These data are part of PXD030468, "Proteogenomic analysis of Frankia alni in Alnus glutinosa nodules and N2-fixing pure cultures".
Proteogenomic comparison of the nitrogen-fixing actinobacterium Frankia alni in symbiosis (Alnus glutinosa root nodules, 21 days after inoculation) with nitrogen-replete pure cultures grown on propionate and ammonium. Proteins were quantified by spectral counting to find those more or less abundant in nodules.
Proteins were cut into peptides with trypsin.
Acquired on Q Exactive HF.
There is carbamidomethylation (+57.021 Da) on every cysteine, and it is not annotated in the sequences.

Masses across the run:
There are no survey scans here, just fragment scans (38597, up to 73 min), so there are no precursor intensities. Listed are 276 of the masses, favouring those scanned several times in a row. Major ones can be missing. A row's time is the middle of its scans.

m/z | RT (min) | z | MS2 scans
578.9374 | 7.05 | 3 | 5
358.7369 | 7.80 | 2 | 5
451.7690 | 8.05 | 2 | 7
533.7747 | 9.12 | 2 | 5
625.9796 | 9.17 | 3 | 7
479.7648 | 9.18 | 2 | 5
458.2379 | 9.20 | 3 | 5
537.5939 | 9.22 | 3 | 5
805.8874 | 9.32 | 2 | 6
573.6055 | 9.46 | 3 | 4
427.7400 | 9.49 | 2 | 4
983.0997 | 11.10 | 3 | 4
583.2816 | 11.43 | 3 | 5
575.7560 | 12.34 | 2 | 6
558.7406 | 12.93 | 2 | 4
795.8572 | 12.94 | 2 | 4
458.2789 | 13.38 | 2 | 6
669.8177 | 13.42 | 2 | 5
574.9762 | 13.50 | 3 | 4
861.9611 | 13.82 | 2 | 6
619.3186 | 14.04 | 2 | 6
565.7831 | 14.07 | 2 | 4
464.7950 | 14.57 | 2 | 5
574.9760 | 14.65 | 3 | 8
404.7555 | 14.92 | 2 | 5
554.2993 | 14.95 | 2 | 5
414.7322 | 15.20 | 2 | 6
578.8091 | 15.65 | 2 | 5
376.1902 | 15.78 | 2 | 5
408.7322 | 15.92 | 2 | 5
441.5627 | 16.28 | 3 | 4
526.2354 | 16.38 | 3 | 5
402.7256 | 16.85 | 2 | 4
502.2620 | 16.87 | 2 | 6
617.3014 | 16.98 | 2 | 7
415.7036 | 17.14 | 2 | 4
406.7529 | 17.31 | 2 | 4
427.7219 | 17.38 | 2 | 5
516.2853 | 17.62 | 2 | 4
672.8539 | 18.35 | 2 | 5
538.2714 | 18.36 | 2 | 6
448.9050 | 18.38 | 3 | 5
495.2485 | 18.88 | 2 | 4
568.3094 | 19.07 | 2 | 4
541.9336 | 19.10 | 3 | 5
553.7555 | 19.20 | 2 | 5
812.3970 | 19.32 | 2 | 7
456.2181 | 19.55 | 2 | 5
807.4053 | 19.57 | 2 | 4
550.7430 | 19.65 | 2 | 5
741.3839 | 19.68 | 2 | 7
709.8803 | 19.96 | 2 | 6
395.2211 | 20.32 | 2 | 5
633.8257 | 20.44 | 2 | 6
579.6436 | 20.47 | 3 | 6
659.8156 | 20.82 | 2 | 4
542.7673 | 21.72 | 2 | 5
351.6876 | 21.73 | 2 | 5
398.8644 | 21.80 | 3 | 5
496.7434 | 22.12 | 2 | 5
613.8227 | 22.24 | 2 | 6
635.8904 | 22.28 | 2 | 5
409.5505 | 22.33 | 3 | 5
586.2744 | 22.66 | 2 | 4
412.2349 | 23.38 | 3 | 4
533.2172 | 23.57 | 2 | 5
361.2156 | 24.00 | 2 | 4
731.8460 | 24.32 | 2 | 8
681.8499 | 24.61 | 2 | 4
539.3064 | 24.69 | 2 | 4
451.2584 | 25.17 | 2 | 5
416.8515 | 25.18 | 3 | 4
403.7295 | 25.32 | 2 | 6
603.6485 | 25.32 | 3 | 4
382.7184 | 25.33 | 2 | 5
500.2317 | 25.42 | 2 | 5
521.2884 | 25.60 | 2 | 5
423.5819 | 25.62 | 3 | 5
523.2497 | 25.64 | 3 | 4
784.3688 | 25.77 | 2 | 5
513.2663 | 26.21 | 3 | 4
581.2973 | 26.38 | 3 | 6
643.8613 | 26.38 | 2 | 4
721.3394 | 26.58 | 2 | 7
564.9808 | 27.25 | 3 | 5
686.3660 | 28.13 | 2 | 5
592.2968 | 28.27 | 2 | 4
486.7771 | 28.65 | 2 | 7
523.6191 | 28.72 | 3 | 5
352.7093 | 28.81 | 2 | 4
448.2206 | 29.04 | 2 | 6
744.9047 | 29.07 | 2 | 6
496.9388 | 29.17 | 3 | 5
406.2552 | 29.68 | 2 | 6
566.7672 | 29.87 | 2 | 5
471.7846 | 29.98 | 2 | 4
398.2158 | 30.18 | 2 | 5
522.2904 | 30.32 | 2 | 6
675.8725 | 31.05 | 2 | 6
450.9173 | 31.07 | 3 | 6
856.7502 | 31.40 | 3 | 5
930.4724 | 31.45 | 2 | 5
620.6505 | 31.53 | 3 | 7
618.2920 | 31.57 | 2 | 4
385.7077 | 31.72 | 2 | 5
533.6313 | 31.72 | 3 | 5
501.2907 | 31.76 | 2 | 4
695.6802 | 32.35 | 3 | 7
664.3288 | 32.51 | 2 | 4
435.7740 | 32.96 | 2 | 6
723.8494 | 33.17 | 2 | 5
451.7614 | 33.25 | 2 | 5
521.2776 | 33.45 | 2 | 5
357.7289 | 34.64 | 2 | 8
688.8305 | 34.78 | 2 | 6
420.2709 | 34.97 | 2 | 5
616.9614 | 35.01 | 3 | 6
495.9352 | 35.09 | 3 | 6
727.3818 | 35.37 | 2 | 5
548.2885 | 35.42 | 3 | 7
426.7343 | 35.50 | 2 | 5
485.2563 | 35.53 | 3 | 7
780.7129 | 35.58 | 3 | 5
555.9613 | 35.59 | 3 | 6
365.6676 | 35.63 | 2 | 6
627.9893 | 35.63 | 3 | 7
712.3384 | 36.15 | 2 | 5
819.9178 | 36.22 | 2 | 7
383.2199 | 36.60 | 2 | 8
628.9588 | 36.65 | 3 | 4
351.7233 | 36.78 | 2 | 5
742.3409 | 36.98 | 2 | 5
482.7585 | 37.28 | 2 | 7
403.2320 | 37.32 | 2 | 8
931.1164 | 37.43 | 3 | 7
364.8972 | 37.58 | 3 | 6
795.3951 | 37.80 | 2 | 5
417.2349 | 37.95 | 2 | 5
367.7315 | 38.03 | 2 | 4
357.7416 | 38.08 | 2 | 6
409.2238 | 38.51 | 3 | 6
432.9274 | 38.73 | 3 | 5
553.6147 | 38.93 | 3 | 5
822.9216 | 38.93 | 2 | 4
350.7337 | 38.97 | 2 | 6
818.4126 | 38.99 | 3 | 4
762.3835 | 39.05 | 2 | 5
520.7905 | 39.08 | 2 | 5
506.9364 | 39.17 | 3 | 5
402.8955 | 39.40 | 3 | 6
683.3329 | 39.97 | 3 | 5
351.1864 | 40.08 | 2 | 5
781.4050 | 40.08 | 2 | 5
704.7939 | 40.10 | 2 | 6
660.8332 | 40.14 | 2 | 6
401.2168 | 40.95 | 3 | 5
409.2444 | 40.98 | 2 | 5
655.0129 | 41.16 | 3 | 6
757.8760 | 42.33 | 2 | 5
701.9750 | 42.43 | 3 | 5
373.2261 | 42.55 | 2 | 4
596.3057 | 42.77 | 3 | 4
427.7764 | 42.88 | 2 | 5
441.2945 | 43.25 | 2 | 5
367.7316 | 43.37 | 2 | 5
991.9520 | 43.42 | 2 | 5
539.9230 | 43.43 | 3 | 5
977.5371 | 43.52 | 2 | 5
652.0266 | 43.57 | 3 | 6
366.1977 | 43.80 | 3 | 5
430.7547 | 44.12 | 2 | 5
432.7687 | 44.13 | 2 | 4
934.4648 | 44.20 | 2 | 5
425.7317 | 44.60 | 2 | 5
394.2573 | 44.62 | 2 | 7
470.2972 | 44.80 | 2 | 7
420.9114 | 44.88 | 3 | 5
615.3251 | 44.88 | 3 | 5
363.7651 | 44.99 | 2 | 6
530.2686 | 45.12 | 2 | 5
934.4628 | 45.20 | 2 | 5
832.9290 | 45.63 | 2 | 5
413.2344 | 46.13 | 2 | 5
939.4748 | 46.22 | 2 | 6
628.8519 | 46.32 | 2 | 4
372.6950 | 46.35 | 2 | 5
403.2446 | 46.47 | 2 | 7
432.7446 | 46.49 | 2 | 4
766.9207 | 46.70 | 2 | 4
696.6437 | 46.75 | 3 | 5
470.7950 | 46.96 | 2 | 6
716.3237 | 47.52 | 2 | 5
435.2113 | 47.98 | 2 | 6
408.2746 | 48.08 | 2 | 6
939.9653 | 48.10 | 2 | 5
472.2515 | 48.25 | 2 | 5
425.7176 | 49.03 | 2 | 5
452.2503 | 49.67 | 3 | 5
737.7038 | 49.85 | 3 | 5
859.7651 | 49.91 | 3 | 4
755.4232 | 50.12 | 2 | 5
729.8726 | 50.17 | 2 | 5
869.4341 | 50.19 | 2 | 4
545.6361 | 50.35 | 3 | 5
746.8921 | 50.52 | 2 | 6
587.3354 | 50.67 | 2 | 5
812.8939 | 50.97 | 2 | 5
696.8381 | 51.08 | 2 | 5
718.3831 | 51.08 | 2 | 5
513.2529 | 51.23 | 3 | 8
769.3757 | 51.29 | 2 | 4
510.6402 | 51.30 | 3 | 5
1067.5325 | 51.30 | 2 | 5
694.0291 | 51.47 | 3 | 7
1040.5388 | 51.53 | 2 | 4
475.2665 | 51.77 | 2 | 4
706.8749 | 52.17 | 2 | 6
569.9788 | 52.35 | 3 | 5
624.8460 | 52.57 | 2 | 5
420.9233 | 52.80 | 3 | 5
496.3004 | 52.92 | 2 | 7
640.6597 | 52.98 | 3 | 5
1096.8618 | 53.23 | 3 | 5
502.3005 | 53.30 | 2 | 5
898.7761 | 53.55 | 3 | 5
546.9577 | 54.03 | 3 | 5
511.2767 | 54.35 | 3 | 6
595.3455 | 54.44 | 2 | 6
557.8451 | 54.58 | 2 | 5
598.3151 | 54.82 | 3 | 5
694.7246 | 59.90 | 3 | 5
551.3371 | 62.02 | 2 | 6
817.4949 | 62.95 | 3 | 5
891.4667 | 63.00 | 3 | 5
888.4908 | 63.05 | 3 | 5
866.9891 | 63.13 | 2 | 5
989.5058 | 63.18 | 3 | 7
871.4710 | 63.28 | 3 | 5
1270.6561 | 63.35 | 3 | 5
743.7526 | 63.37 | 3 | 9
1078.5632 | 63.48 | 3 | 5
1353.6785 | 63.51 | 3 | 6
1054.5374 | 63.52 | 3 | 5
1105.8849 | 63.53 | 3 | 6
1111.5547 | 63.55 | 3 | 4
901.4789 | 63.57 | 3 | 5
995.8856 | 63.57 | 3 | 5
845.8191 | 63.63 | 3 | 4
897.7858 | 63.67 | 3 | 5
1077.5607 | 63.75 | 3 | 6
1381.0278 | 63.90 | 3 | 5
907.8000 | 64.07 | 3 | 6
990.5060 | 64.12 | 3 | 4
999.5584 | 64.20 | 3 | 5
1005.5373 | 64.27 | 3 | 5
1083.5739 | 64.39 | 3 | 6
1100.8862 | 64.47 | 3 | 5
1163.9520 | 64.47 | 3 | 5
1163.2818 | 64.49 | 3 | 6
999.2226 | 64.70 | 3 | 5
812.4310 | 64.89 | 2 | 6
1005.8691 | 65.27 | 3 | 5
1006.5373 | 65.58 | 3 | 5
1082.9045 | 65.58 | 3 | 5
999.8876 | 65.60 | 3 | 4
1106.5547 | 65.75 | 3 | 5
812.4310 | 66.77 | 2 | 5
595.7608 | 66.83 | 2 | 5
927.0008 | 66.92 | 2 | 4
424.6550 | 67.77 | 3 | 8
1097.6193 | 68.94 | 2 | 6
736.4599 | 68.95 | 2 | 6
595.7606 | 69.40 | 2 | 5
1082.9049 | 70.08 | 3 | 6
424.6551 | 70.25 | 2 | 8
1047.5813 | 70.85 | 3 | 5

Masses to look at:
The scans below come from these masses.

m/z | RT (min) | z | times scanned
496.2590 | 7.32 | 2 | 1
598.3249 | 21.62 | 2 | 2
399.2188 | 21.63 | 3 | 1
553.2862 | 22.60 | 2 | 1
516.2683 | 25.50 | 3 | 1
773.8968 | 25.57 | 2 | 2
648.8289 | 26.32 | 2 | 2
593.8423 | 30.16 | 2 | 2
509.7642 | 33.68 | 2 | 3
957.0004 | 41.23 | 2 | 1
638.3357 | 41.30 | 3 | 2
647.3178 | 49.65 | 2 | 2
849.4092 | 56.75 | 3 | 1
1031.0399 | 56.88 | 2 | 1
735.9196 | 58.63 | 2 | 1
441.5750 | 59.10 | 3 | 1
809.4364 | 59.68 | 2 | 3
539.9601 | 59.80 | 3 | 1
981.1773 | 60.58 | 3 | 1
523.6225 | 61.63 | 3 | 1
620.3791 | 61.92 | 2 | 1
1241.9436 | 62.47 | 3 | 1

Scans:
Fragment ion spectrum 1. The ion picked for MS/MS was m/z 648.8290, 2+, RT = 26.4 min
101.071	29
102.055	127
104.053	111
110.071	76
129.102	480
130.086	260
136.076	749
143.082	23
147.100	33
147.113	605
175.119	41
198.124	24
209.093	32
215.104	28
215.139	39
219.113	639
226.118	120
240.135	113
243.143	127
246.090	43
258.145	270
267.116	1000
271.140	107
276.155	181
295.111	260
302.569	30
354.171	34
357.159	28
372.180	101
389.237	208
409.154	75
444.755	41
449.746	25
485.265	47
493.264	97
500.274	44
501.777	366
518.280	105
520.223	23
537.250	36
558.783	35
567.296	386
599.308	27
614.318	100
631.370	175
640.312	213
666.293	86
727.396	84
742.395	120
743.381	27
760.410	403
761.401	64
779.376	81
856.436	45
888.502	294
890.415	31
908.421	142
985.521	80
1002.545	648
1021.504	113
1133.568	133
Putative peptide: YMNKELELEK (confidence 0.99)
Fragment matches:
* 102.06 = immonium E
* 104.05 = immonium M
* 129.10 = y(1)-H2O
* 130.09 = y(1)-NH3
* 136.08 = immonium Y
* 147.11 = y(1)
* 243.14 = NK internal
* 246.09 = MN internal
* 258.15 = y(2)-H2O
* 267.12 = a(2)
* 276.16 = y(2)
* 295.11 = b(2)
* 389.24 = y(3)
* 409.15 = b(3)
* 444.76 = y(7)(2+)
* 493.26 = y(8)-NH3(2+)
* 500.27 = y(4)-H2O
* 501.78 = y(8)(2+)
* 518.28 = y(4)
* 520.22 = b(4)-NH3
* 537.25 = b(4)
* 558.78 = y(9)-NH3(2+)
* 567.30 = y(9)(2+)
* 631.37 = y(5)
* 640.31 = parent-NH3(2+)
* 666.29 = b(5)
* 742.40 = y(6)-H2O
* 743.38 = y(6)-NH3
* 760.41 = y(6)
* 779.38 = b(6)
* 888.50 = y(7)
* 890.42 = b(7)-H2O
* 908.42 = b(7)
* 985.52 = y(8)-NH3
* 1002.55 = y(8)
* 1021.50 = b(8)

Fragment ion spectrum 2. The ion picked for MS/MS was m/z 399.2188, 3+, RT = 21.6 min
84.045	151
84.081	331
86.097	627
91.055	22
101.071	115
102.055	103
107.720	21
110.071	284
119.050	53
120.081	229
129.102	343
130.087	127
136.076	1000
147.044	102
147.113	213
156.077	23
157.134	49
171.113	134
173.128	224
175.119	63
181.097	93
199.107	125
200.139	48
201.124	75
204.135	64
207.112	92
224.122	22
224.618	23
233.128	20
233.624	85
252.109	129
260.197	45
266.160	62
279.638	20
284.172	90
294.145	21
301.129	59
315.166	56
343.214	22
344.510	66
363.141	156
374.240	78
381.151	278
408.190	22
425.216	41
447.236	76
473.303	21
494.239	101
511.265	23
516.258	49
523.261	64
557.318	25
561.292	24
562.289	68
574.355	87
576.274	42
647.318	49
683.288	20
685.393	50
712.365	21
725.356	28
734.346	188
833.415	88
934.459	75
Putative peptide: HNEIQTVNIK (confidence 0.99)
Fragment matches:
* 84.05 = immonium E-H2O
* 84.08 = immonium K-NH3
* 86.10 = immonium L/I
* 101.07 = immonium Q
* 102.06 = immonium E
* 110.07 = immonium H
* 129.10 = y(1)-H2O
* 130.09 = y(1)-NH3
* 147.11 = y(1)
* 252.11 = b(2)
* 260.20 = y(2)
* 315.17 = TVN internal
* 363.14 = b(3)-H2O
* 374.24 = y(3)
* 381.15 = b(3)
* 473.30 = y(4)
* 494.24 = b(4)
* 574.36 = y(5)
* 685.39 = y(6)-NH3

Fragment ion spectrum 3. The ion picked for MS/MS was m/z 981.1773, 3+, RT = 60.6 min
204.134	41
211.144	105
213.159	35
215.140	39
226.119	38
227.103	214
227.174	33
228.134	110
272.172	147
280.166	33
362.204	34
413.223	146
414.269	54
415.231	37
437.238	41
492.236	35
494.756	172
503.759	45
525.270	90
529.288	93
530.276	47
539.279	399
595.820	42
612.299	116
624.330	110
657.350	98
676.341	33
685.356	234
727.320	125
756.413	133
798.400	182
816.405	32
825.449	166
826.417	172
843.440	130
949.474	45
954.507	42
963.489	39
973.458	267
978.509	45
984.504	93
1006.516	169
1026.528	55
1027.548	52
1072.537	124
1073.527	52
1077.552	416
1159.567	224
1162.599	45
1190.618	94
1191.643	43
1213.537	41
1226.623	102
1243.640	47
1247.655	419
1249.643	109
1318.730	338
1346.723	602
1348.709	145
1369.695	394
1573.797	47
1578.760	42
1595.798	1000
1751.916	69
Putative peptide: RCIVQVSYAIGVPEPLSVFVDSYGTGK (confidence 0.99)
Fragment matches:
* 204.13 = y(2)
* 211.14 = PL internal
* 213.16 = IV internal
* 227.10 = PE internal
* 228.13 = VQ internal
* 362.20 = y(4)
* 413.22 = b(7)-H2O(2+)
* 437.24 = PEPL internal
* 494.76 = b(8)-H2O(2+)
* 503.76 = b(8)(2+)
* 525.27 = y(5)
* 529.29 = b(4)
* 530.28 = b(9)-H2O(2+)
* 539.28 = b(9)(2+)
* 595.82 = b(10)(2+)
* 612.30 = y(6)
* 624.33 = b(11)(2+)
* 657.35 = b(5)
* 676.34 = y(13)-H2O(2+)
* 685.36 = y(13)(2+)
* 727.32 = y(7)
* 756.41 = b(6)
* 798.40 = y(15)(2+)
* 825.45 = b(7)-H2O
* 826.42 = b(7)-NH3
* 843.44 = b(7)
* 973.46 = y(9)
* 1006.52 = b(8)
* 1072.54 = y(10)
* 1077.55 = b(9)
* 1159.57 = y(11)
* 1190.62 = b(10)
* 1247.66 = b(11)
* 1318.73 = a(12)
* 1346.72 = b(12)
* 1369.70 = y(13)
* 1578.76 = y(15)-NH3
* 1595.80 = y(15)

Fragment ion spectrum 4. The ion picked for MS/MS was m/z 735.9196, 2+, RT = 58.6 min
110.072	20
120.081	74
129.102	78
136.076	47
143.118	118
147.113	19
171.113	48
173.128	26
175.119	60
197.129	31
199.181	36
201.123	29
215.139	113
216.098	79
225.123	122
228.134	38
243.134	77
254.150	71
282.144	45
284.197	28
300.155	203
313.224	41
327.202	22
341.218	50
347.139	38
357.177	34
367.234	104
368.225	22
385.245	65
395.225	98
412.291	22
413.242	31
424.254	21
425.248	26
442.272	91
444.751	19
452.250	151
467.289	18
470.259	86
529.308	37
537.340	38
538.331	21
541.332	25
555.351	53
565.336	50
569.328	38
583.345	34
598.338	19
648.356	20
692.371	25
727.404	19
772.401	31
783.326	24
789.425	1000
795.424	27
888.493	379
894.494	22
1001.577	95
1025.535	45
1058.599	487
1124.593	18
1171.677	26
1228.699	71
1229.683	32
Putative peptide: ELGIGIVPYSPLGR (confidence 0.98)
Fragment matches:
* 136.08 = immonium Y
* 143.12 = LG-CO internal
* 171.11 = LG internal
* 175.12 = y(1)
* 197.13 = VP internal
* 215.14 = a(2)
* 225.12 = b(2)-H2O
* 228.13 = GIG internal
* 243.13 = b(2)
* 282.14 = b(3)-H2O
* 284.20 = LGI internal
* 300.16 = b(3)
* 341.22 = LGIG internal
* 367.23 = GIVP internal
* 385.25 = a(4)
* 395.23 = b(4)-H2O
* 413.24 = b(4)
* 425.25 = y(4)-NH3
* 442.27 = y(4)
* 444.75 = y(8)(2+)
* 452.25 = b(5)-H2O
* 470.26 = b(5)
* 529.31 = y(5)
* 555.35 = a(6)
* 565.34 = b(6)-H2O
* 583.35 = b(6)
* 692.37 = y(6)
* 727.40 = parent-NH3(2+)
* 772.40 = y(7)-NH3
* 789.43 = y(7)
* 888.49 = y(8)
* 1001.58 = y(9)
* 1058.60 = y(10)
* 1171.68 = y(11)
* 1228.70 = y(12)

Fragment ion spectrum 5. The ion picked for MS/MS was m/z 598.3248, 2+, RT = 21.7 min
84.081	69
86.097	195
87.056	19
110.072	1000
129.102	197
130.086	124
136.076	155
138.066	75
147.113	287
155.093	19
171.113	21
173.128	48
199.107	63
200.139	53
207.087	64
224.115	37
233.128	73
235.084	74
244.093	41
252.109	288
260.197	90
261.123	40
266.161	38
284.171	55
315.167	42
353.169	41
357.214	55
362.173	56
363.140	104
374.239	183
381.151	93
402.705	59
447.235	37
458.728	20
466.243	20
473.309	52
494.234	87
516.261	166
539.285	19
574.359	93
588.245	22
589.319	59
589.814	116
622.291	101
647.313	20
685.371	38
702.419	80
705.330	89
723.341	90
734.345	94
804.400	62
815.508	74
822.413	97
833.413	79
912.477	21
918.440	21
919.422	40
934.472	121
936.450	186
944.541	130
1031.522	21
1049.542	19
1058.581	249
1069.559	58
Same neutral mass as scan 2, at another charge and at about the same time. The peaks in common include scan 2's b(2), b(3), b(4), y(1), y(2), y(3), y(4) and y(5).
Putative peptide: HNEIQTVNIK (confidence 0.99)
Fragment matches:
* 84.08 = immonium K-NH3
* 86.10 = immonium L/I
* 87.06 = immonium N
* 110.07 = immonium H
* 129.10 = y(1)-H2O
* 130.09 = y(1)-NH3
* 147.11 = y(1)
* 224.12 = a(2)
* 235.08 = b(2)-NH3
* 244.09 = NE internal
* 252.11 = b(2)
* 260.20 = y(2)
* 315.17 = TVN internal
* 353.17 = b(6)-H2O(2+)
* 357.21 = y(3)-NH3
* 362.17 = b(6)(2+)
* 363.14 = b(3)-H2O
* 374.24 = y(3)
* 381.15 = b(3)
* 402.71 = b(7)-H2O(2+)
* 466.24 = a(4)
* 473.31 = y(4)
* 494.23 = b(4)
* 516.26 = b(9)-H2O(2+)
* 574.36 = y(5)
* 589.32 = parent-H2O(2+)
* 589.81 = parent-NH3(2+)
* 622.29 = b(5)
* 702.42 = y(6)
* 705.33 = b(6)-H2O
* 723.34 = b(6)
* 804.40 = b(7)-H2O
* 815.51 = y(7)
* 822.41 = b(7)
* 918.44 = b(8)-H2O
* 919.42 = b(8)-NH3
* 936.45 = b(8)
* 944.54 = y(8)
* 1031.52 = b(9)-H2O
* 1049.54 = b(9)
* 1058.58 = y(9)

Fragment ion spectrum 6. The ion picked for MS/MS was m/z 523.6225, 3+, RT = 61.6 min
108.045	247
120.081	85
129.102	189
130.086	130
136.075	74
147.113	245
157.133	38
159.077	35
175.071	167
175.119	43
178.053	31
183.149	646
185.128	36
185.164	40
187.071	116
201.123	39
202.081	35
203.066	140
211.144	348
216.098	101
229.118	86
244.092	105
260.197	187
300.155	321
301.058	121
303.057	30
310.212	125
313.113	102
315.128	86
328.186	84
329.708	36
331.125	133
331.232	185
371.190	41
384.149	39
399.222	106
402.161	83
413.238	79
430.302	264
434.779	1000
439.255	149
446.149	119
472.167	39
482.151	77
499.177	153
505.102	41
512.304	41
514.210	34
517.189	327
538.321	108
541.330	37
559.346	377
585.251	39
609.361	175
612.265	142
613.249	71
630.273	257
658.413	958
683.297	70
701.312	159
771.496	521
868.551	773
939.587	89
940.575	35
Putative peptide: no confident match

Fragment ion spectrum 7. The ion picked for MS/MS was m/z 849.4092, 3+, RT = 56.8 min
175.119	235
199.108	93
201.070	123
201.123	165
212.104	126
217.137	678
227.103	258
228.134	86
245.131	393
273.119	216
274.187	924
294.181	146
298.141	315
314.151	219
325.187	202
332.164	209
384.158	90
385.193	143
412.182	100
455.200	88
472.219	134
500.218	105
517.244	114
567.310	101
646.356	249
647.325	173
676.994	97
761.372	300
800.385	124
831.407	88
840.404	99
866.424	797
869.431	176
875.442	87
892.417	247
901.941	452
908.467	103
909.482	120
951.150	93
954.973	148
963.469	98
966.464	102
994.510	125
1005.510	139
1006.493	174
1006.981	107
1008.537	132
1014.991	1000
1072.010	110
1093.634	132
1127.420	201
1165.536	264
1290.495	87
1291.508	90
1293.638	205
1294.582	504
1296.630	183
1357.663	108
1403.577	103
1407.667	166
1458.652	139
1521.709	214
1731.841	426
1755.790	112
Putative peptide: MLSANPEAPLNIECLMDEKDVR isolated at M+1 (confidence 0.99)
Fragment matches:
* 175.12 = y(1)
* 199.11 = PE-CO internal
* 201.12 = LS internal
* 212.10 = NP internal
* 217.14 = a(2)
* 227.10 = PE internal
* 228.13 = LN internal
* 245.13 = b(2)
* 273.12 = SAN internal
* 274.19 = y(2)
* 298.14 = PEA internal
* 314.15 = b(3)-H2O
* 325.19 = PLN internal
* 332.16 = b(3)
* 385.19 = b(4)-H2O
* 412.18 = ANPE internal
* 500.22 = b(5)-NH3
* 517.24 = b(5)
* 567.31 = PLNIE internal
* 646.36 = y(5)
* 761.37 = y(6)
* 866.42 = y(14)(2+)
* 892.42 = y(7)
* 901.94 = y(15)(2+)
* 966.46 = y(16)(2+)
* 1005.51 = y(8)
* 1006.49 = b(10)-H2O
* 1014.99 = y(17)(2+)
* 1072.01 = y(18)(2+)
* 1165.54 = y(9)
* 1294.58 = y(10)
* 1407.67 = y(11)
* 1521.71 = y(12)
* 1731.84 = y(14)

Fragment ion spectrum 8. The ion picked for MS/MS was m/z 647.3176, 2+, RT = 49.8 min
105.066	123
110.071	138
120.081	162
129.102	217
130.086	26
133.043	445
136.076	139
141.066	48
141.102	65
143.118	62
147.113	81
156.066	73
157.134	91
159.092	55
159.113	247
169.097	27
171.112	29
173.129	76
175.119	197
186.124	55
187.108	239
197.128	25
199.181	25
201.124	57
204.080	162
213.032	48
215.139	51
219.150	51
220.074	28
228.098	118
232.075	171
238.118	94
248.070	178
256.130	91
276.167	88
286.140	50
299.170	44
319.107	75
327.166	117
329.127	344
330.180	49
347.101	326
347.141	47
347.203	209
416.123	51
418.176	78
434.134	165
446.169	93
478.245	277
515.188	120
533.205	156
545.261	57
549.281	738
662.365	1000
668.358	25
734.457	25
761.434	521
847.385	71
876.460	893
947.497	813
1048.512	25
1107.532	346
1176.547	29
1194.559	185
Putative peptide: VSCADILAM[Oxidation]AAR (confidence 0.90)
Fragment matches:
* 133.04 = immonium C(cam)
* 159.11 = a(2)
* 169.10 = b(2)-H2O
* 175.12 = y(1)
* 187.11 = b(2)
* 204.08 = CA-CO internal
* 220.07 = SC-CO internal
* 232.08 = CA internal
* 248.07 = SC internal
* 319.11 = SCA internal
* 329.13 = b(3)-H2O
* 347.10 = CAD internal
* 347.14 = b(3)
* 418.18 = b(4)
* 434.13 = SCAD internal
* 515.19 = b(5)-H2O
* 533.21 = b(5)
* 545.26 = y(10)-H2O(2+)
* 761.43 = y(7)
* 876.46 = y(8)
* 947.50 = y(9)
* 1107.53 = y(10)
* 1176.55 = y(11)-H2O
* 1194.56 = y(11)

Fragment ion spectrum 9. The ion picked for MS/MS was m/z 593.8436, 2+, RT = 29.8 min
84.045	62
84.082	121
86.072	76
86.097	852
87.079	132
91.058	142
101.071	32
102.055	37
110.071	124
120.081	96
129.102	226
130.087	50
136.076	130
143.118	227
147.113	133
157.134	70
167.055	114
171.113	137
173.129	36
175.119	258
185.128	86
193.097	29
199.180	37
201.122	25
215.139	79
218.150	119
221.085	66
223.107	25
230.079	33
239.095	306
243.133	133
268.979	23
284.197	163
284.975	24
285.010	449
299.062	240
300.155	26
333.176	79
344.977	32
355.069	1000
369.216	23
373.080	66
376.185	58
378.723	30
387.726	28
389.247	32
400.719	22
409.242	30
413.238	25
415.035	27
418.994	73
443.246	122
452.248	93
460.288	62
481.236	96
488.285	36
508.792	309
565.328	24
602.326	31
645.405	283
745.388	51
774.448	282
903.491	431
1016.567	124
Putative peptide: GIIEEGKATLR (confidence 0.98)
Fragment matches:
* 84.05 = immonium E-H2O
* 84.08 = immonium K-NH3
* 86.10 = immonium L/I
* 102.06 = immonium E
* 143.12 = a(2)
* 171.11 = b(2)
* 175.12 = y(1)
* 215.14 = TL internal
* 243.13 = IE internal
* 284.20 = b(3)
* 378.72 = y(7)-H2O(2+)
* 387.73 = y(7)(2+)
* 389.25 = y(3)
* 413.24 = b(4)
* 443.25 = y(8)-H2O(2+)
* 452.25 = y(8)(2+)
* 460.29 = y(4)
* 508.79 = y(9)(2+)
* 565.33 = y(10)(2+)
* 645.41 = y(6)
* 774.45 = y(7)
* 903.49 = y(8)
* 1016.57 = y(9)

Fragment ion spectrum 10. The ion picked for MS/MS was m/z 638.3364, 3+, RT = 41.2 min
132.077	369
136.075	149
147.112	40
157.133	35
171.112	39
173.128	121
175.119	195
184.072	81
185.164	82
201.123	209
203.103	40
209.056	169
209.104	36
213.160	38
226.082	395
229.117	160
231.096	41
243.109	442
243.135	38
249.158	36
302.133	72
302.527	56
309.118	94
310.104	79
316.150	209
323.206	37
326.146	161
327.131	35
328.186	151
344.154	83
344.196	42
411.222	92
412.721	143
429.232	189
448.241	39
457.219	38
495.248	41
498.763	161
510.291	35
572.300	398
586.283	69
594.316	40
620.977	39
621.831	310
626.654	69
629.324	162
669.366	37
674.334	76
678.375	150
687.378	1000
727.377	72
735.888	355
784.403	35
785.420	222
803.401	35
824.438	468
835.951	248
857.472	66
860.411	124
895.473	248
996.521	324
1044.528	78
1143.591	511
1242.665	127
Putative peptide: NQTVDLVFTAHPTQSVR (confidence 0.99)
Fragment matches:
* 173.13 = TV-CO internal
* 175.12 = y(1)
* 185.16 = LV-CO internal
* 201.12 = TV internal
* 209.10 = AH internal
* 213.16 = LV internal
* 226.08 = b(2)-NH3
* 229.12 = DL internal
* 243.11 = b(2)
* 316.15 = TVD internal
* 326.15 = b(3)-H2O
* 327.13 = b(3)-NH3
* 328.19 = VDL internal
* 344.15 = b(3)
* 344.20 = y(6)(2+)
* 412.72 = y(7)(2+)
* 429.23 = TVDL internal
* 448.24 = y(8)(2+)
* 457.22 = FTAH internal
* 498.76 = y(9)(2+)
* 572.30 = y(10)(2+)
* 621.83 = y(11)(2+)
* 669.37 = y(6)-H2O
* 678.38 = y(12)(2+)
* 687.38 = y(6)
* 727.38 = y(13)-NH3(2+)
* 735.89 = y(13)(2+)
* 785.42 = y(14)(2+)
* 824.44 = y(7)
* 835.95 = y(15)(2+)
* 895.47 = y(8)
* 996.52 = y(9)
* 1143.59 = y(10)
* 1242.67 = y(11)

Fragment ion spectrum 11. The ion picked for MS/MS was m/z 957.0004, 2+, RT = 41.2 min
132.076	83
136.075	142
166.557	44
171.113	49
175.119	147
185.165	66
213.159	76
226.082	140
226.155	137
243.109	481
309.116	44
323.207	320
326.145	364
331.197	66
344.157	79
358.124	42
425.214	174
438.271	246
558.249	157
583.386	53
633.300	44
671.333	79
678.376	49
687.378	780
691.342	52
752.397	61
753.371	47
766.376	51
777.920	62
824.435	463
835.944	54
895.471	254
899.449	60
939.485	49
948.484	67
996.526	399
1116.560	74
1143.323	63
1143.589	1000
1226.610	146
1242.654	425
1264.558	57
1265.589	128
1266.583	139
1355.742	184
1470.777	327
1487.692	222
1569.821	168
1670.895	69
Same neutral mass as scan 10, at another charge and at about the same time. The peaks in common include scan 10's y(6), y(7), y(8), y(9), y(10), y(11), y(12)(2+) and y(15)(2+).
Putative peptide: NQTVDLVFTAHPTQSVR (confidence 0.99)
Fragment matches:
* 175.12 = y(1)
* 185.17 = LV-CO internal
* 213.16 = LV internal
* 226.08 = b(2)-NH3
* 243.11 = b(2)
* 326.15 = b(3)-H2O
* 344.16 = b(3)
* 425.21 = b(4)-H2O
* 558.25 = b(5)
* 671.33 = b(6)
* 678.38 = y(12)(2+)
* 687.38 = y(6)
* 752.40 = b(7)-H2O
* 753.37 = b(7)-NH3
* 824.44 = y(7)
* 835.94 = y(15)(2+)
* 895.47 = y(8)
* 899.45 = b(8)-H2O
* 948.48 = parent-NH3(2+)
* 996.53 = y(9)
* 1143.59 = y(10)
* 1226.61 = b(11)
* 1242.65 = y(11)
* 1355.74 = y(12)
* 1470.78 = y(13)
* 1569.82 = y(14)
* 1670.90 = y(15)

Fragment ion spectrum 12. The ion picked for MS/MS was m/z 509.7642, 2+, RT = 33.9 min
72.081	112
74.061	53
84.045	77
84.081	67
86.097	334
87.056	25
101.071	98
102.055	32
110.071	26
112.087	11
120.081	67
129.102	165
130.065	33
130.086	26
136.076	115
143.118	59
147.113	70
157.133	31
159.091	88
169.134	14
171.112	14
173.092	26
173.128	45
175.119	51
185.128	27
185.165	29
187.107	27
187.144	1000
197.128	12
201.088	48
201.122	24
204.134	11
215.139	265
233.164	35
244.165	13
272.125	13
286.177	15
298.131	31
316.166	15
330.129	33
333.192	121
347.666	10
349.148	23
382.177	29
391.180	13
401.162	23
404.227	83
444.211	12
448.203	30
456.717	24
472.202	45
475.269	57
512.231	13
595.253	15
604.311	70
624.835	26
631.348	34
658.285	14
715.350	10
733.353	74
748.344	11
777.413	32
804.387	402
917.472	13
Putative peptide: TLAEEAAWK (confidence 0.99)
Fragment matches:
* 74.06 = a(1)
* 84.05 = immonium E-H2O
* 84.08 = immonium K-NH3
* 86.10 = immonium L/I
* 102.06 = immonium E
* 129.10 = y(1)-H2O
* 130.09 = y(1)-NH3
* 147.11 = y(1)
* 157.13 = LA-CO internal
* 159.09 = immonium W
* 173.09 = AE-CO internal
* 185.13 = LA internal
* 187.14 = a(2)
* 197.13 = b(2)-H2O
* 201.09 = AE internal
* 215.14 = b(2)
* 272.13 = EAA internal
* 286.18 = b(3)
* 316.17 = y(2)-NH3
* 330.13 = AEE internal
* 333.19 = y(2)
* 404.23 = y(3)
* 475.27 = y(4)
* 604.31 = y(5)
* 715.35 = y(6)-H2O
* 733.35 = y(6)
* 804.39 = y(7)
* 917.47 = y(8)

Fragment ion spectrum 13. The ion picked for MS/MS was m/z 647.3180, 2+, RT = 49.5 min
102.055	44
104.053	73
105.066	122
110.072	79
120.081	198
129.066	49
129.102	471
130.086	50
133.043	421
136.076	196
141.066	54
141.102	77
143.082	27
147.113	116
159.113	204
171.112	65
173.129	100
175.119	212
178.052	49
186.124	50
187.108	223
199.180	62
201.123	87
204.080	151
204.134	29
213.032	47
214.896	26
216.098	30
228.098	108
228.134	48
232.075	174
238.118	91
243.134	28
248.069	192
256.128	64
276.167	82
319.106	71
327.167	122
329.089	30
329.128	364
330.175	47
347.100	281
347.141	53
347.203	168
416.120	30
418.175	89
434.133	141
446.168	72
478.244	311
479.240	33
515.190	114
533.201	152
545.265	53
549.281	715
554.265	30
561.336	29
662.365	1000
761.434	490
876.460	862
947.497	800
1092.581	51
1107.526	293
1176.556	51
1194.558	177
The same precursor as scan 8 and at about the same time. Recurring here: that scan's b(4), b(5), y(1), y(7), y(8), y(9), y(10) and y(11).
Putative peptide: VSCADILAM[Oxidation]AAR (confidence 0.90)
Fragment matches:
* 104.05 = immonium M
* 133.04 = immonium C(cam)
* 159.11 = a(2)
* 175.12 = y(1)
* 187.11 = b(2)
* 319.11 = SCA internal
* 329.13 = b(3)-H2O
* 347.10 = CAD internal
* 347.14 = b(3)
* 418.18 = b(4)
* 434.13 = SCAD internal
* 515.19 = b(5)-H2O
* 533.20 = b(5)
* 545.27 = y(10)-H2O(2+)
* 554.27 = y(10)(2+)
* 761.43 = y(7)
* 876.46 = y(8)
* 947.50 = y(9)
* 1107.53 = y(10)
* 1176.56 = y(11)-H2O
* 1194.56 = y(11)

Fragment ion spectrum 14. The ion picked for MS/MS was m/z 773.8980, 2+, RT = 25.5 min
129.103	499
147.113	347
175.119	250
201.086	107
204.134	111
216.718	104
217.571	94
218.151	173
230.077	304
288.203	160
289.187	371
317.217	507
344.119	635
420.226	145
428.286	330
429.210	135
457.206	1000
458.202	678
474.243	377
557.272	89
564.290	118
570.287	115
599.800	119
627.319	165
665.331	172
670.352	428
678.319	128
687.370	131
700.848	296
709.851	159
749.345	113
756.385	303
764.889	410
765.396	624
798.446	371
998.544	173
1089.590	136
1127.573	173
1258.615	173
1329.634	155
Putative peptide: RGEDVLKAEEMAAK (confidence 0.99)
Fragment matches:
* 129.10 = y(1)-H2O
* 147.11 = y(1)
* 201.09 = AE internal
* 218.15 = y(2)
* 289.19 = y(3)
* 420.23 = y(4)
* 458.20 = b(4)
* 557.27 = b(5)
* 564.29 = b(10)(2+)
* 665.33 = b(12)(2+)
* 670.35 = b(6)
* 678.32 = y(6)
* 700.85 = b(13)(2+)
* 749.35 = y(7)
* 764.89 = parent-H2O(2+)
* 765.40 = parent-NH3(2+)
* 798.45 = b(7)
* 998.54 = b(9)
* 1089.59 = y(10)
* 1127.57 = b(10)
* 1258.62 = b(11)
* 1329.63 = b(12)

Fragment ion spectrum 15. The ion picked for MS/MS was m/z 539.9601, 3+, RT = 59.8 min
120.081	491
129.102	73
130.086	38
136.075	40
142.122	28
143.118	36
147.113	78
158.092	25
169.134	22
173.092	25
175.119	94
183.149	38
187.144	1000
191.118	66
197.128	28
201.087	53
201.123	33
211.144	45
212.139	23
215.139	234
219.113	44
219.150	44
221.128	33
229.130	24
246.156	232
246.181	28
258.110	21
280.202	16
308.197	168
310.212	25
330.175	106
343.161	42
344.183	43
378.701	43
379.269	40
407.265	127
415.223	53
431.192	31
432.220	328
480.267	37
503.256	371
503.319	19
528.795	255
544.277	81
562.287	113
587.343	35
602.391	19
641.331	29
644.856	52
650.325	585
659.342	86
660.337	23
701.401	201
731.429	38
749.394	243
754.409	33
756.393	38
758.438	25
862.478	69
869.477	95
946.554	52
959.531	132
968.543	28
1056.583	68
Putative peptide: TLEAFPPIVFAGEAR (confidence 0.65); or TIEAFPPIVFAGEAR (confidence 0.35)
Leucine and isoleucine cannot be told apart here.
Fragment matches for the leading candidate:
* 120.08 = immonium F
* 158.09 = y(1)-NH3
* 173.09 = EA-CO internal
* 175.12 = y(1)
* 183.15 = PI-CO internal
* 187.14 = a(2)
* 191.12 = AF-CO internal
* 197.13 = b(2)-H2O
* 201.09 = EA internal
* 211.14 = PI internal
* 215.14 = b(2)
* 219.11 = AF internal
* 229.13 = y(2)-NH3
* 246.16 = y(2)
* 258.11 = AGE internal
* 308.20 = PPI internal
* 310.21 = PIV internal
* 344.18 = b(3)
* 407.27 = PPIV internal
* 415.22 = b(4)
* 432.22 = y(4)
* 480.27 = y(9)(2+)
* 503.26 = y(5)
* 528.80 = y(10)(2+)
* 544.28 = b(5)-H2O
* 562.29 = b(5)
* 641.33 = b(6)-H2O
* 650.33 = y(6)
* 659.34 = b(6)
* 749.39 = y(7)
* 756.39 = b(7)
* 862.48 = y(8)
* 869.48 = b(8)
* 959.53 = y(9)
* 968.54 = b(9)
* 1056.58 = y(10)

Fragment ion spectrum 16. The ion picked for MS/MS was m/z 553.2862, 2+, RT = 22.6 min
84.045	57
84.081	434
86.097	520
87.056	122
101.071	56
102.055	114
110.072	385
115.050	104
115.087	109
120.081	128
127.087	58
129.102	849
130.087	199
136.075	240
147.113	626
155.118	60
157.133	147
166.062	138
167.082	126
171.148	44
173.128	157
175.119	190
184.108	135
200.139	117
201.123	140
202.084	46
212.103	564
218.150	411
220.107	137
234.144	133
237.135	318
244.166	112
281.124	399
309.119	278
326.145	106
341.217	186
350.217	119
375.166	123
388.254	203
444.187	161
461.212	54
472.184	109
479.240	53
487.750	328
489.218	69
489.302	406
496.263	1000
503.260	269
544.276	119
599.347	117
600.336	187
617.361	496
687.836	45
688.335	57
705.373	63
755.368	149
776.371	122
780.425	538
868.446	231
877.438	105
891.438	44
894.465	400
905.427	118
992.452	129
Putative peptide: GGPNYQTGLAK (confidence 0.99)
Fragment matches:
* 84.05 = immonium Q-NH3
* 84.08 = immonium K-NH3
* 86.10 = immonium L/I
* 87.06 = a(2)
* 101.07 = immonium Q
* 115.05 = b(2)
* 129.10 = y(1)-H2O
* 130.09 = y(1)-NH3
* 136.08 = immonium Y
* 147.11 = y(1)
* 184.11 = a(3)
* 200.14 = y(2)-H2O
* 201.12 = y(2)-NH3
* 212.10 = b(3)
* 218.15 = y(2)
* 309.12 = b(4)-NH3
* 326.15 = b(4)
* 375.17 = PNY internal
* 388.25 = y(4)
* 472.18 = b(5)-NH3
* 487.75 = y(9)-NH3(2+)
* 489.30 = y(5)
* 496.26 = y(9)(2+)
* 544.28 = parent-H2O(2+)
* 599.35 = y(6)-H2O
* 600.34 = y(6)-NH3
* 617.36 = y(6)
* 780.43 = y(7)
* 877.44 = y(8)-NH3
* 894.47 = y(8)

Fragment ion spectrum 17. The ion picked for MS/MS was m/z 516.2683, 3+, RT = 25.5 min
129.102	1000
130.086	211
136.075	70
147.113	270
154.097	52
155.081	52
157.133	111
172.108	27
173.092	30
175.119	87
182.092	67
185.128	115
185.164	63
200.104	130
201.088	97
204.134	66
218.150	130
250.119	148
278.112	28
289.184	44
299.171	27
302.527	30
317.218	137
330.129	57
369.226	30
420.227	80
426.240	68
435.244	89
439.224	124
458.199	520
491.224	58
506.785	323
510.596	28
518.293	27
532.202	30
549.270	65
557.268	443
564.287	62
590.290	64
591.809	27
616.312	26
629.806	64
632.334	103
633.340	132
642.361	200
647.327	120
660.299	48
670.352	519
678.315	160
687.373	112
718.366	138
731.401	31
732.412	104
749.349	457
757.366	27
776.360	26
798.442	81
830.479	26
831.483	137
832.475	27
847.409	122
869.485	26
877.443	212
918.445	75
The same neutral mass as scan 14, in a different charge state and at about the same time. The peaks in common include scan 14's b(7), b(10)(2+), y(1), y(2), y(3), y(4), y(6) and y(7).
Putative peptide: RGEDVLKAEEMAAK (confidence 0.99)
Fragment matches:
* 129.10 = y(1)-H2O
* 130.09 = y(1)-NH3
* 147.11 = y(1)
* 173.09 = AE-CO internal
* 201.09 = AE internal
* 218.15 = y(2)
* 289.18 = y(3)
* 330.13 = AEE internal
* 420.23 = y(4)
* 426.24 = b(8)-H2O(2+)
* 435.24 = b(8)(2+)
* 439.22 = y(8)(2+)
* 458.20 = b(4)
* 510.60 = parent-NH3(3+)
* 549.27 = y(5)
* 557.27 = b(5)
* 564.29 = b(10)(2+)
* 629.81 = b(11)(2+)
* 642.36 = a(6)
* 660.30 = y(6)-H2O
* 670.35 = b(6)
* 678.32 = y(6)
* 749.35 = y(7)
* 798.44 = b(7)
* 869.49 = b(8)
* 877.44 = y(8)
Another precursor seems to contribute: QAVVNTLER, 2+, precursor 515.29. Ions: y(1) 175.12, b(2) 200.10, b(3) 299.17, y(4) 518.29, y(5) 632.33, y(6) 731.40

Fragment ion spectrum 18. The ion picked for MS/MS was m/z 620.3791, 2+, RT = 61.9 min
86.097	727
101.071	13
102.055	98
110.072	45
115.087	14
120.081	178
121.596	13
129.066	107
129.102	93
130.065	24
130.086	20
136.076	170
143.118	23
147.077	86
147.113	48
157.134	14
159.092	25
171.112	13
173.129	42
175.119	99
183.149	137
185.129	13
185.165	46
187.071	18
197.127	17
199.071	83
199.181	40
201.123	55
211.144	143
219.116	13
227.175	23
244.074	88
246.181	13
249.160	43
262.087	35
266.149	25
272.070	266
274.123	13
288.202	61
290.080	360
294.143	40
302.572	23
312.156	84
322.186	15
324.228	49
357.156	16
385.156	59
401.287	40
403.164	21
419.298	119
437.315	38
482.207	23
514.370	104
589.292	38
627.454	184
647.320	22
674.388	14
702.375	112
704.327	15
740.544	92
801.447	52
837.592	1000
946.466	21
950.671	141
Putative peptide: ECLPLILIIR (confidence 0.40); or ECLPLILILR (confidence 0.40); or ECLPLIIILR (confidence 0.15)
Leucine and isoleucine cannot be told apart here.
Fragment matches for the leading candidate:
* 86.10 = immonium L/I
* 102.06 = a(1)
* 175.12 = y(1)
* 183.15 = LP-CO internal
* 199.18 = LI-CO internal
* 211.14 = LP internal
* 227.18 = LI internal
* 262.09 = a(2)
* 272.07 = b(2)-H2O
* 274.12 = CL internal
* 288.20 = y(2)
* 290.08 = b(2)
* 324.23 = LPL internal
* 385.16 = b(3)-H2O
* 401.29 = y(3)
* 403.16 = b(3)
* 419.30 = y(7)(2+)
* 437.32 = LPLI internal
* 482.21 = b(4)-H2O
* 514.37 = y(4)
* 627.45 = y(5)
* 740.54 = y(6)
* 837.59 = y(7)
* 950.67 = y(8)

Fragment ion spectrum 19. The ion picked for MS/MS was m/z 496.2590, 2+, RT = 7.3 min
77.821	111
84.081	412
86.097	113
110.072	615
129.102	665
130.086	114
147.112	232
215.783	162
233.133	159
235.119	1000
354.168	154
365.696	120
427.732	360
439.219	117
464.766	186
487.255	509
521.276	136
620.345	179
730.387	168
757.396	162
Putative peptide: unknown

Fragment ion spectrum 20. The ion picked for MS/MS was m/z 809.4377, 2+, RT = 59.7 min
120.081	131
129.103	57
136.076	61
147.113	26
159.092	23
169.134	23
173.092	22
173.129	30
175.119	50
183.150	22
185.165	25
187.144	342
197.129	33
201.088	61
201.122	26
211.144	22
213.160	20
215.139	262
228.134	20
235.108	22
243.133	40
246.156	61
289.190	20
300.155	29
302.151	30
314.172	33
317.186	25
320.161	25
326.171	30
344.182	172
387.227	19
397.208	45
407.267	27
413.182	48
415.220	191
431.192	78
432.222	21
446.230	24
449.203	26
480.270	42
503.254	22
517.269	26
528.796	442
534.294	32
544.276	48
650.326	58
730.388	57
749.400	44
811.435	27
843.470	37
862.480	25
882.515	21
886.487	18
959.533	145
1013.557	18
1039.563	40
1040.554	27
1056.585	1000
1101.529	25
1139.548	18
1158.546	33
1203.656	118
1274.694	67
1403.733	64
Putative peptide: TLEAFPPIVFAGEAR (confidence 0.65); or TIEAFPPIVFAGEAR (confidence 0.35)
Leucine and isoleucine cannot be told apart here.
Fragment matches for the leading candidate:
* 120.08 = immonium F
* 173.09 = EA-CO internal
* 175.12 = y(1)
* 183.15 = PI-CO internal
* 185.17 = IV-CO internal
* 187.14 = a(2)
* 197.13 = b(2)-H2O
* 201.09 = EA internal
* 211.14 = PI internal
* 213.16 = IV internal
* 215.14 = b(2)
* 243.13 = LE internal
* 246.16 = y(2)
* 314.17 = LEA internal
* 326.17 = b(3)-H2O
* 344.18 = b(3)
* 387.23 = a(4)
* 397.21 = b(4)-H2O
* 407.27 = PPIV internal
* 415.22 = b(4)
* 432.22 = y(4)
* 480.27 = y(9)(2+)
* 503.25 = y(5)
* 528.80 = y(10)(2+)
* 544.28 = b(5)-H2O
* 650.33 = y(6)
* 749.40 = y(7)
* 862.48 = y(8)
* 959.53 = y(9)
* 1039.56 = y(10)-NH3
* 1056.59 = y(10)
* 1203.66 = y(11)
* 1274.69 = y(12)
* 1403.73 = y(13)

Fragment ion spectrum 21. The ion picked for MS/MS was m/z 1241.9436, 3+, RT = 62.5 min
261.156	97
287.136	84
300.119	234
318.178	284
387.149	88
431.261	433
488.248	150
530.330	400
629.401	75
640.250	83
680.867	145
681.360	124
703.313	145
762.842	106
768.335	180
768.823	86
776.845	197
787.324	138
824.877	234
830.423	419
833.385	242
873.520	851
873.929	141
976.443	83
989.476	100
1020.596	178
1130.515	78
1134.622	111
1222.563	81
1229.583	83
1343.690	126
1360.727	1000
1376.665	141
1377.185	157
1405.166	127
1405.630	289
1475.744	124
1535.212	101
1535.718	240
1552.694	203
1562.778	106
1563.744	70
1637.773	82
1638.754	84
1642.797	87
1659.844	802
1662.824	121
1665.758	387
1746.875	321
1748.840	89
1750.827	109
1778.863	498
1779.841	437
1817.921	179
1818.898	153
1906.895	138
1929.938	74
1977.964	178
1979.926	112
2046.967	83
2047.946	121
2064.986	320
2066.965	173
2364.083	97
Putative peptide: SFDNLNNWREEFLIQASPSDPENFPFVVIGNK (confidence 0.70); or SFDNLNNWREEFLIQASPSDPENFPFVVLGNK (confidence 0.25)
Leucine and isoleucine cannot be told apart here.
Fragment matches for the leading candidate:
* 261.16 = y(2)
* 287.14 = QAS internal
* 300.12 = PSD internal
* 318.18 = y(3)
* 387.15 = SPSD internal
* 431.26 = y(4)
* 530.33 = y(5)
* 629.40 = y(6)
* 680.87 = y(12)(2+)
* 703.31 = b(11)(2+)
* 768.34 = b(12)-NH3(2+)
* 776.85 = b(12)(2+)
* 787.32 = b(7)-H2O
* 824.88 = b(13)-NH3(2+)
* 830.42 = y(15)(2+)
* 833.39 = b(13)(2+)
* 873.52 = y(8)
* 873.93 = y(16)(2+)
* 989.48 = b(16)(2+)
* 1020.60 = y(9)
* 1130.52 = b(9)-NH3
* 1134.62 = y(10)
* 1222.56 = b(21)-NH3(2+)
* 1343.69 = y(12)-NH3
* 1360.73 = y(12)
* 1405.63 = b(11)
* 1475.74 = y(13)
* 1552.69 = b(12)
* 1562.78 = y(14)
* 1637.77 = a(13)
* 1638.75 = b(28)-NH3(2+)
* 1642.80 = y(15)-NH3
* 1659.84 = y(15)
* 1665.76 = b(13)
* 1746.88 = y(16)
* 1778.86 = b(14)
* 1817.92 = y(17)
* 1818.90 = y(31)(2+)
* 1906.90 = b(15)
* 1977.96 = b(16)
* 2046.97 = b(17)-H2O
* 2047.95 = b(17)-NH3
* 2064.99 = b(17)
* 2364.08 = b(20)

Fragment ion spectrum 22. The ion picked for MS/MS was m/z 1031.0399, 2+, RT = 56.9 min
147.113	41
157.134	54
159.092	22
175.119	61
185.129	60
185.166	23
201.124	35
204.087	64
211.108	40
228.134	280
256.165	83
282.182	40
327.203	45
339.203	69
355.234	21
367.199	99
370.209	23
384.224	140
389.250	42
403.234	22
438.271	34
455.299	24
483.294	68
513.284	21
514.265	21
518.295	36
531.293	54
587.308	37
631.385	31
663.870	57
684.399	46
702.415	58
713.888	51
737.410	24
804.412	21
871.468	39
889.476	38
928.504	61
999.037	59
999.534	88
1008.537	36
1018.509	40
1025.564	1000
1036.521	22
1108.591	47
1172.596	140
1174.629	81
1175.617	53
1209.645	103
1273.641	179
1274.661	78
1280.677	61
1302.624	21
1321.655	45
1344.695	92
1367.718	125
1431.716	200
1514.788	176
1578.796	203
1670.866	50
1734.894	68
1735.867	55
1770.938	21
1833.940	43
Putative peptide: VQVGVFSATM[Oxidation]PPEALEITR (confidence 0.99)
Fragment matches:
* 157.13 = AL-CO internal
* 175.12 = y(1)
* 185.13 = AL internal
* 211.11 = b(2)-NH3
* 228.13 = b(2)
* 256.17 = VGV internal
* 327.20 = b(3)
* 367.20 = b(4)-NH3
* 384.22 = b(4)
* 389.25 = y(3)
* 403.23 = VGVF internal
* 455.30 = a(5)
* 483.29 = b(5)
* 513.28 = y(9)(2+)
* 518.30 = y(4)
* 631.39 = y(5)
* 684.40 = y(6)-H2O
* 702.42 = y(6)
* 871.47 = b(9)-H2O
* 889.48 = b(9)
* 928.50 = y(8)
* 999.04 = parent-CH4SO(2+)
* 999.53 = parent-CH4SO(2+) isotope
* 1008.54 = y(9)-NH3
* 1018.51 = b(10)-H2O
* 1025.56 = y(9)
* 1036.52 = b(10)
* 1172.60 = y(10)
* 1209.65 = y(11)-CH4SO
* 1273.64 = y(11)
* 1280.68 = y(12)-CH4SO
* 1344.70 = y(12)
* 1367.72 = y(13)-CH4SO
* 1431.72 = y(13)
* 1514.79 = y(14)-CH4SO
* 1578.80 = y(14)
* 1670.87 = y(16)-CH4SO
* 1833.94 = y(17)

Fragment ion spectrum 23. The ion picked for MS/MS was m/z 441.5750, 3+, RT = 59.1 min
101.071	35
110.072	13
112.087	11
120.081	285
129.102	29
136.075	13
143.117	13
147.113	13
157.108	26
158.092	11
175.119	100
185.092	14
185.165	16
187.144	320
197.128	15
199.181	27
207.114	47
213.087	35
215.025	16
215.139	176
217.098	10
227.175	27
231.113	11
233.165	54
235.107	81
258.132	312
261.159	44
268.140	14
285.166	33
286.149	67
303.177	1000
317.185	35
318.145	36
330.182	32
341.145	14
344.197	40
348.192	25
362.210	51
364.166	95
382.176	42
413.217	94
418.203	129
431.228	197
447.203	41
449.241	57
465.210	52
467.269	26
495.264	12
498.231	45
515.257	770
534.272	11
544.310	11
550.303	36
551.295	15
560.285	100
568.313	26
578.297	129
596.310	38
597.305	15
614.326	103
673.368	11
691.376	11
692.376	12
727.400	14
Putative peptide: no peptide assigned

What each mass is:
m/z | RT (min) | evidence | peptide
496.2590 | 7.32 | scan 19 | unknown
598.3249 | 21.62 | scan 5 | HNEIQTVNIK
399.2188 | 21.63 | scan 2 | HNEIQTVNIK
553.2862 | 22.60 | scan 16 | GGPNYQTGLAK
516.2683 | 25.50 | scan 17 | RGEDVLKAEEMAAK
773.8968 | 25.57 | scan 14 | RGEDVLKAEEMAAK
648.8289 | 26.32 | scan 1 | YMNKELELEK
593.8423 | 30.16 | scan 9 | GIIEEGKATLR
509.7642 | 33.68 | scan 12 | TLAEEAAWK
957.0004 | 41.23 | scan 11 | NQTVDLVFTAHPTQSVR
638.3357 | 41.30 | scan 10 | NQTVDLVFTAHPTQSVR
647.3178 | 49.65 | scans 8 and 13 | VSCADILAM[Oxidation]AAR
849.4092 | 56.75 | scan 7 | MLSANPEAPLNIECLMDEKDVR isolated at M+1
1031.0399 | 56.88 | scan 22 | VQVGVFSATM[Oxidation]PPEALEITR
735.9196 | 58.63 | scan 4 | ELGIGIVPYSPLGR
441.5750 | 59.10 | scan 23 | unknown
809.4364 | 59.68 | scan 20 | TLEAFPPIVFAGEAR (I or L uncertain)
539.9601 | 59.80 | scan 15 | TLEAFPPIVFAGEAR (I or L uncertain)
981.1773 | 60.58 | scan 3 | RCIVQVSYAIGVPEPLSVFVDSYGTGK
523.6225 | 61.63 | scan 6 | unknown
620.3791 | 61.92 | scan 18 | ECLPLILIIR (I or L uncertain)
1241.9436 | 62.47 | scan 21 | SFDNLNNWREEFLIQASPSDPENFPFVVIGNK (I or L uncertain)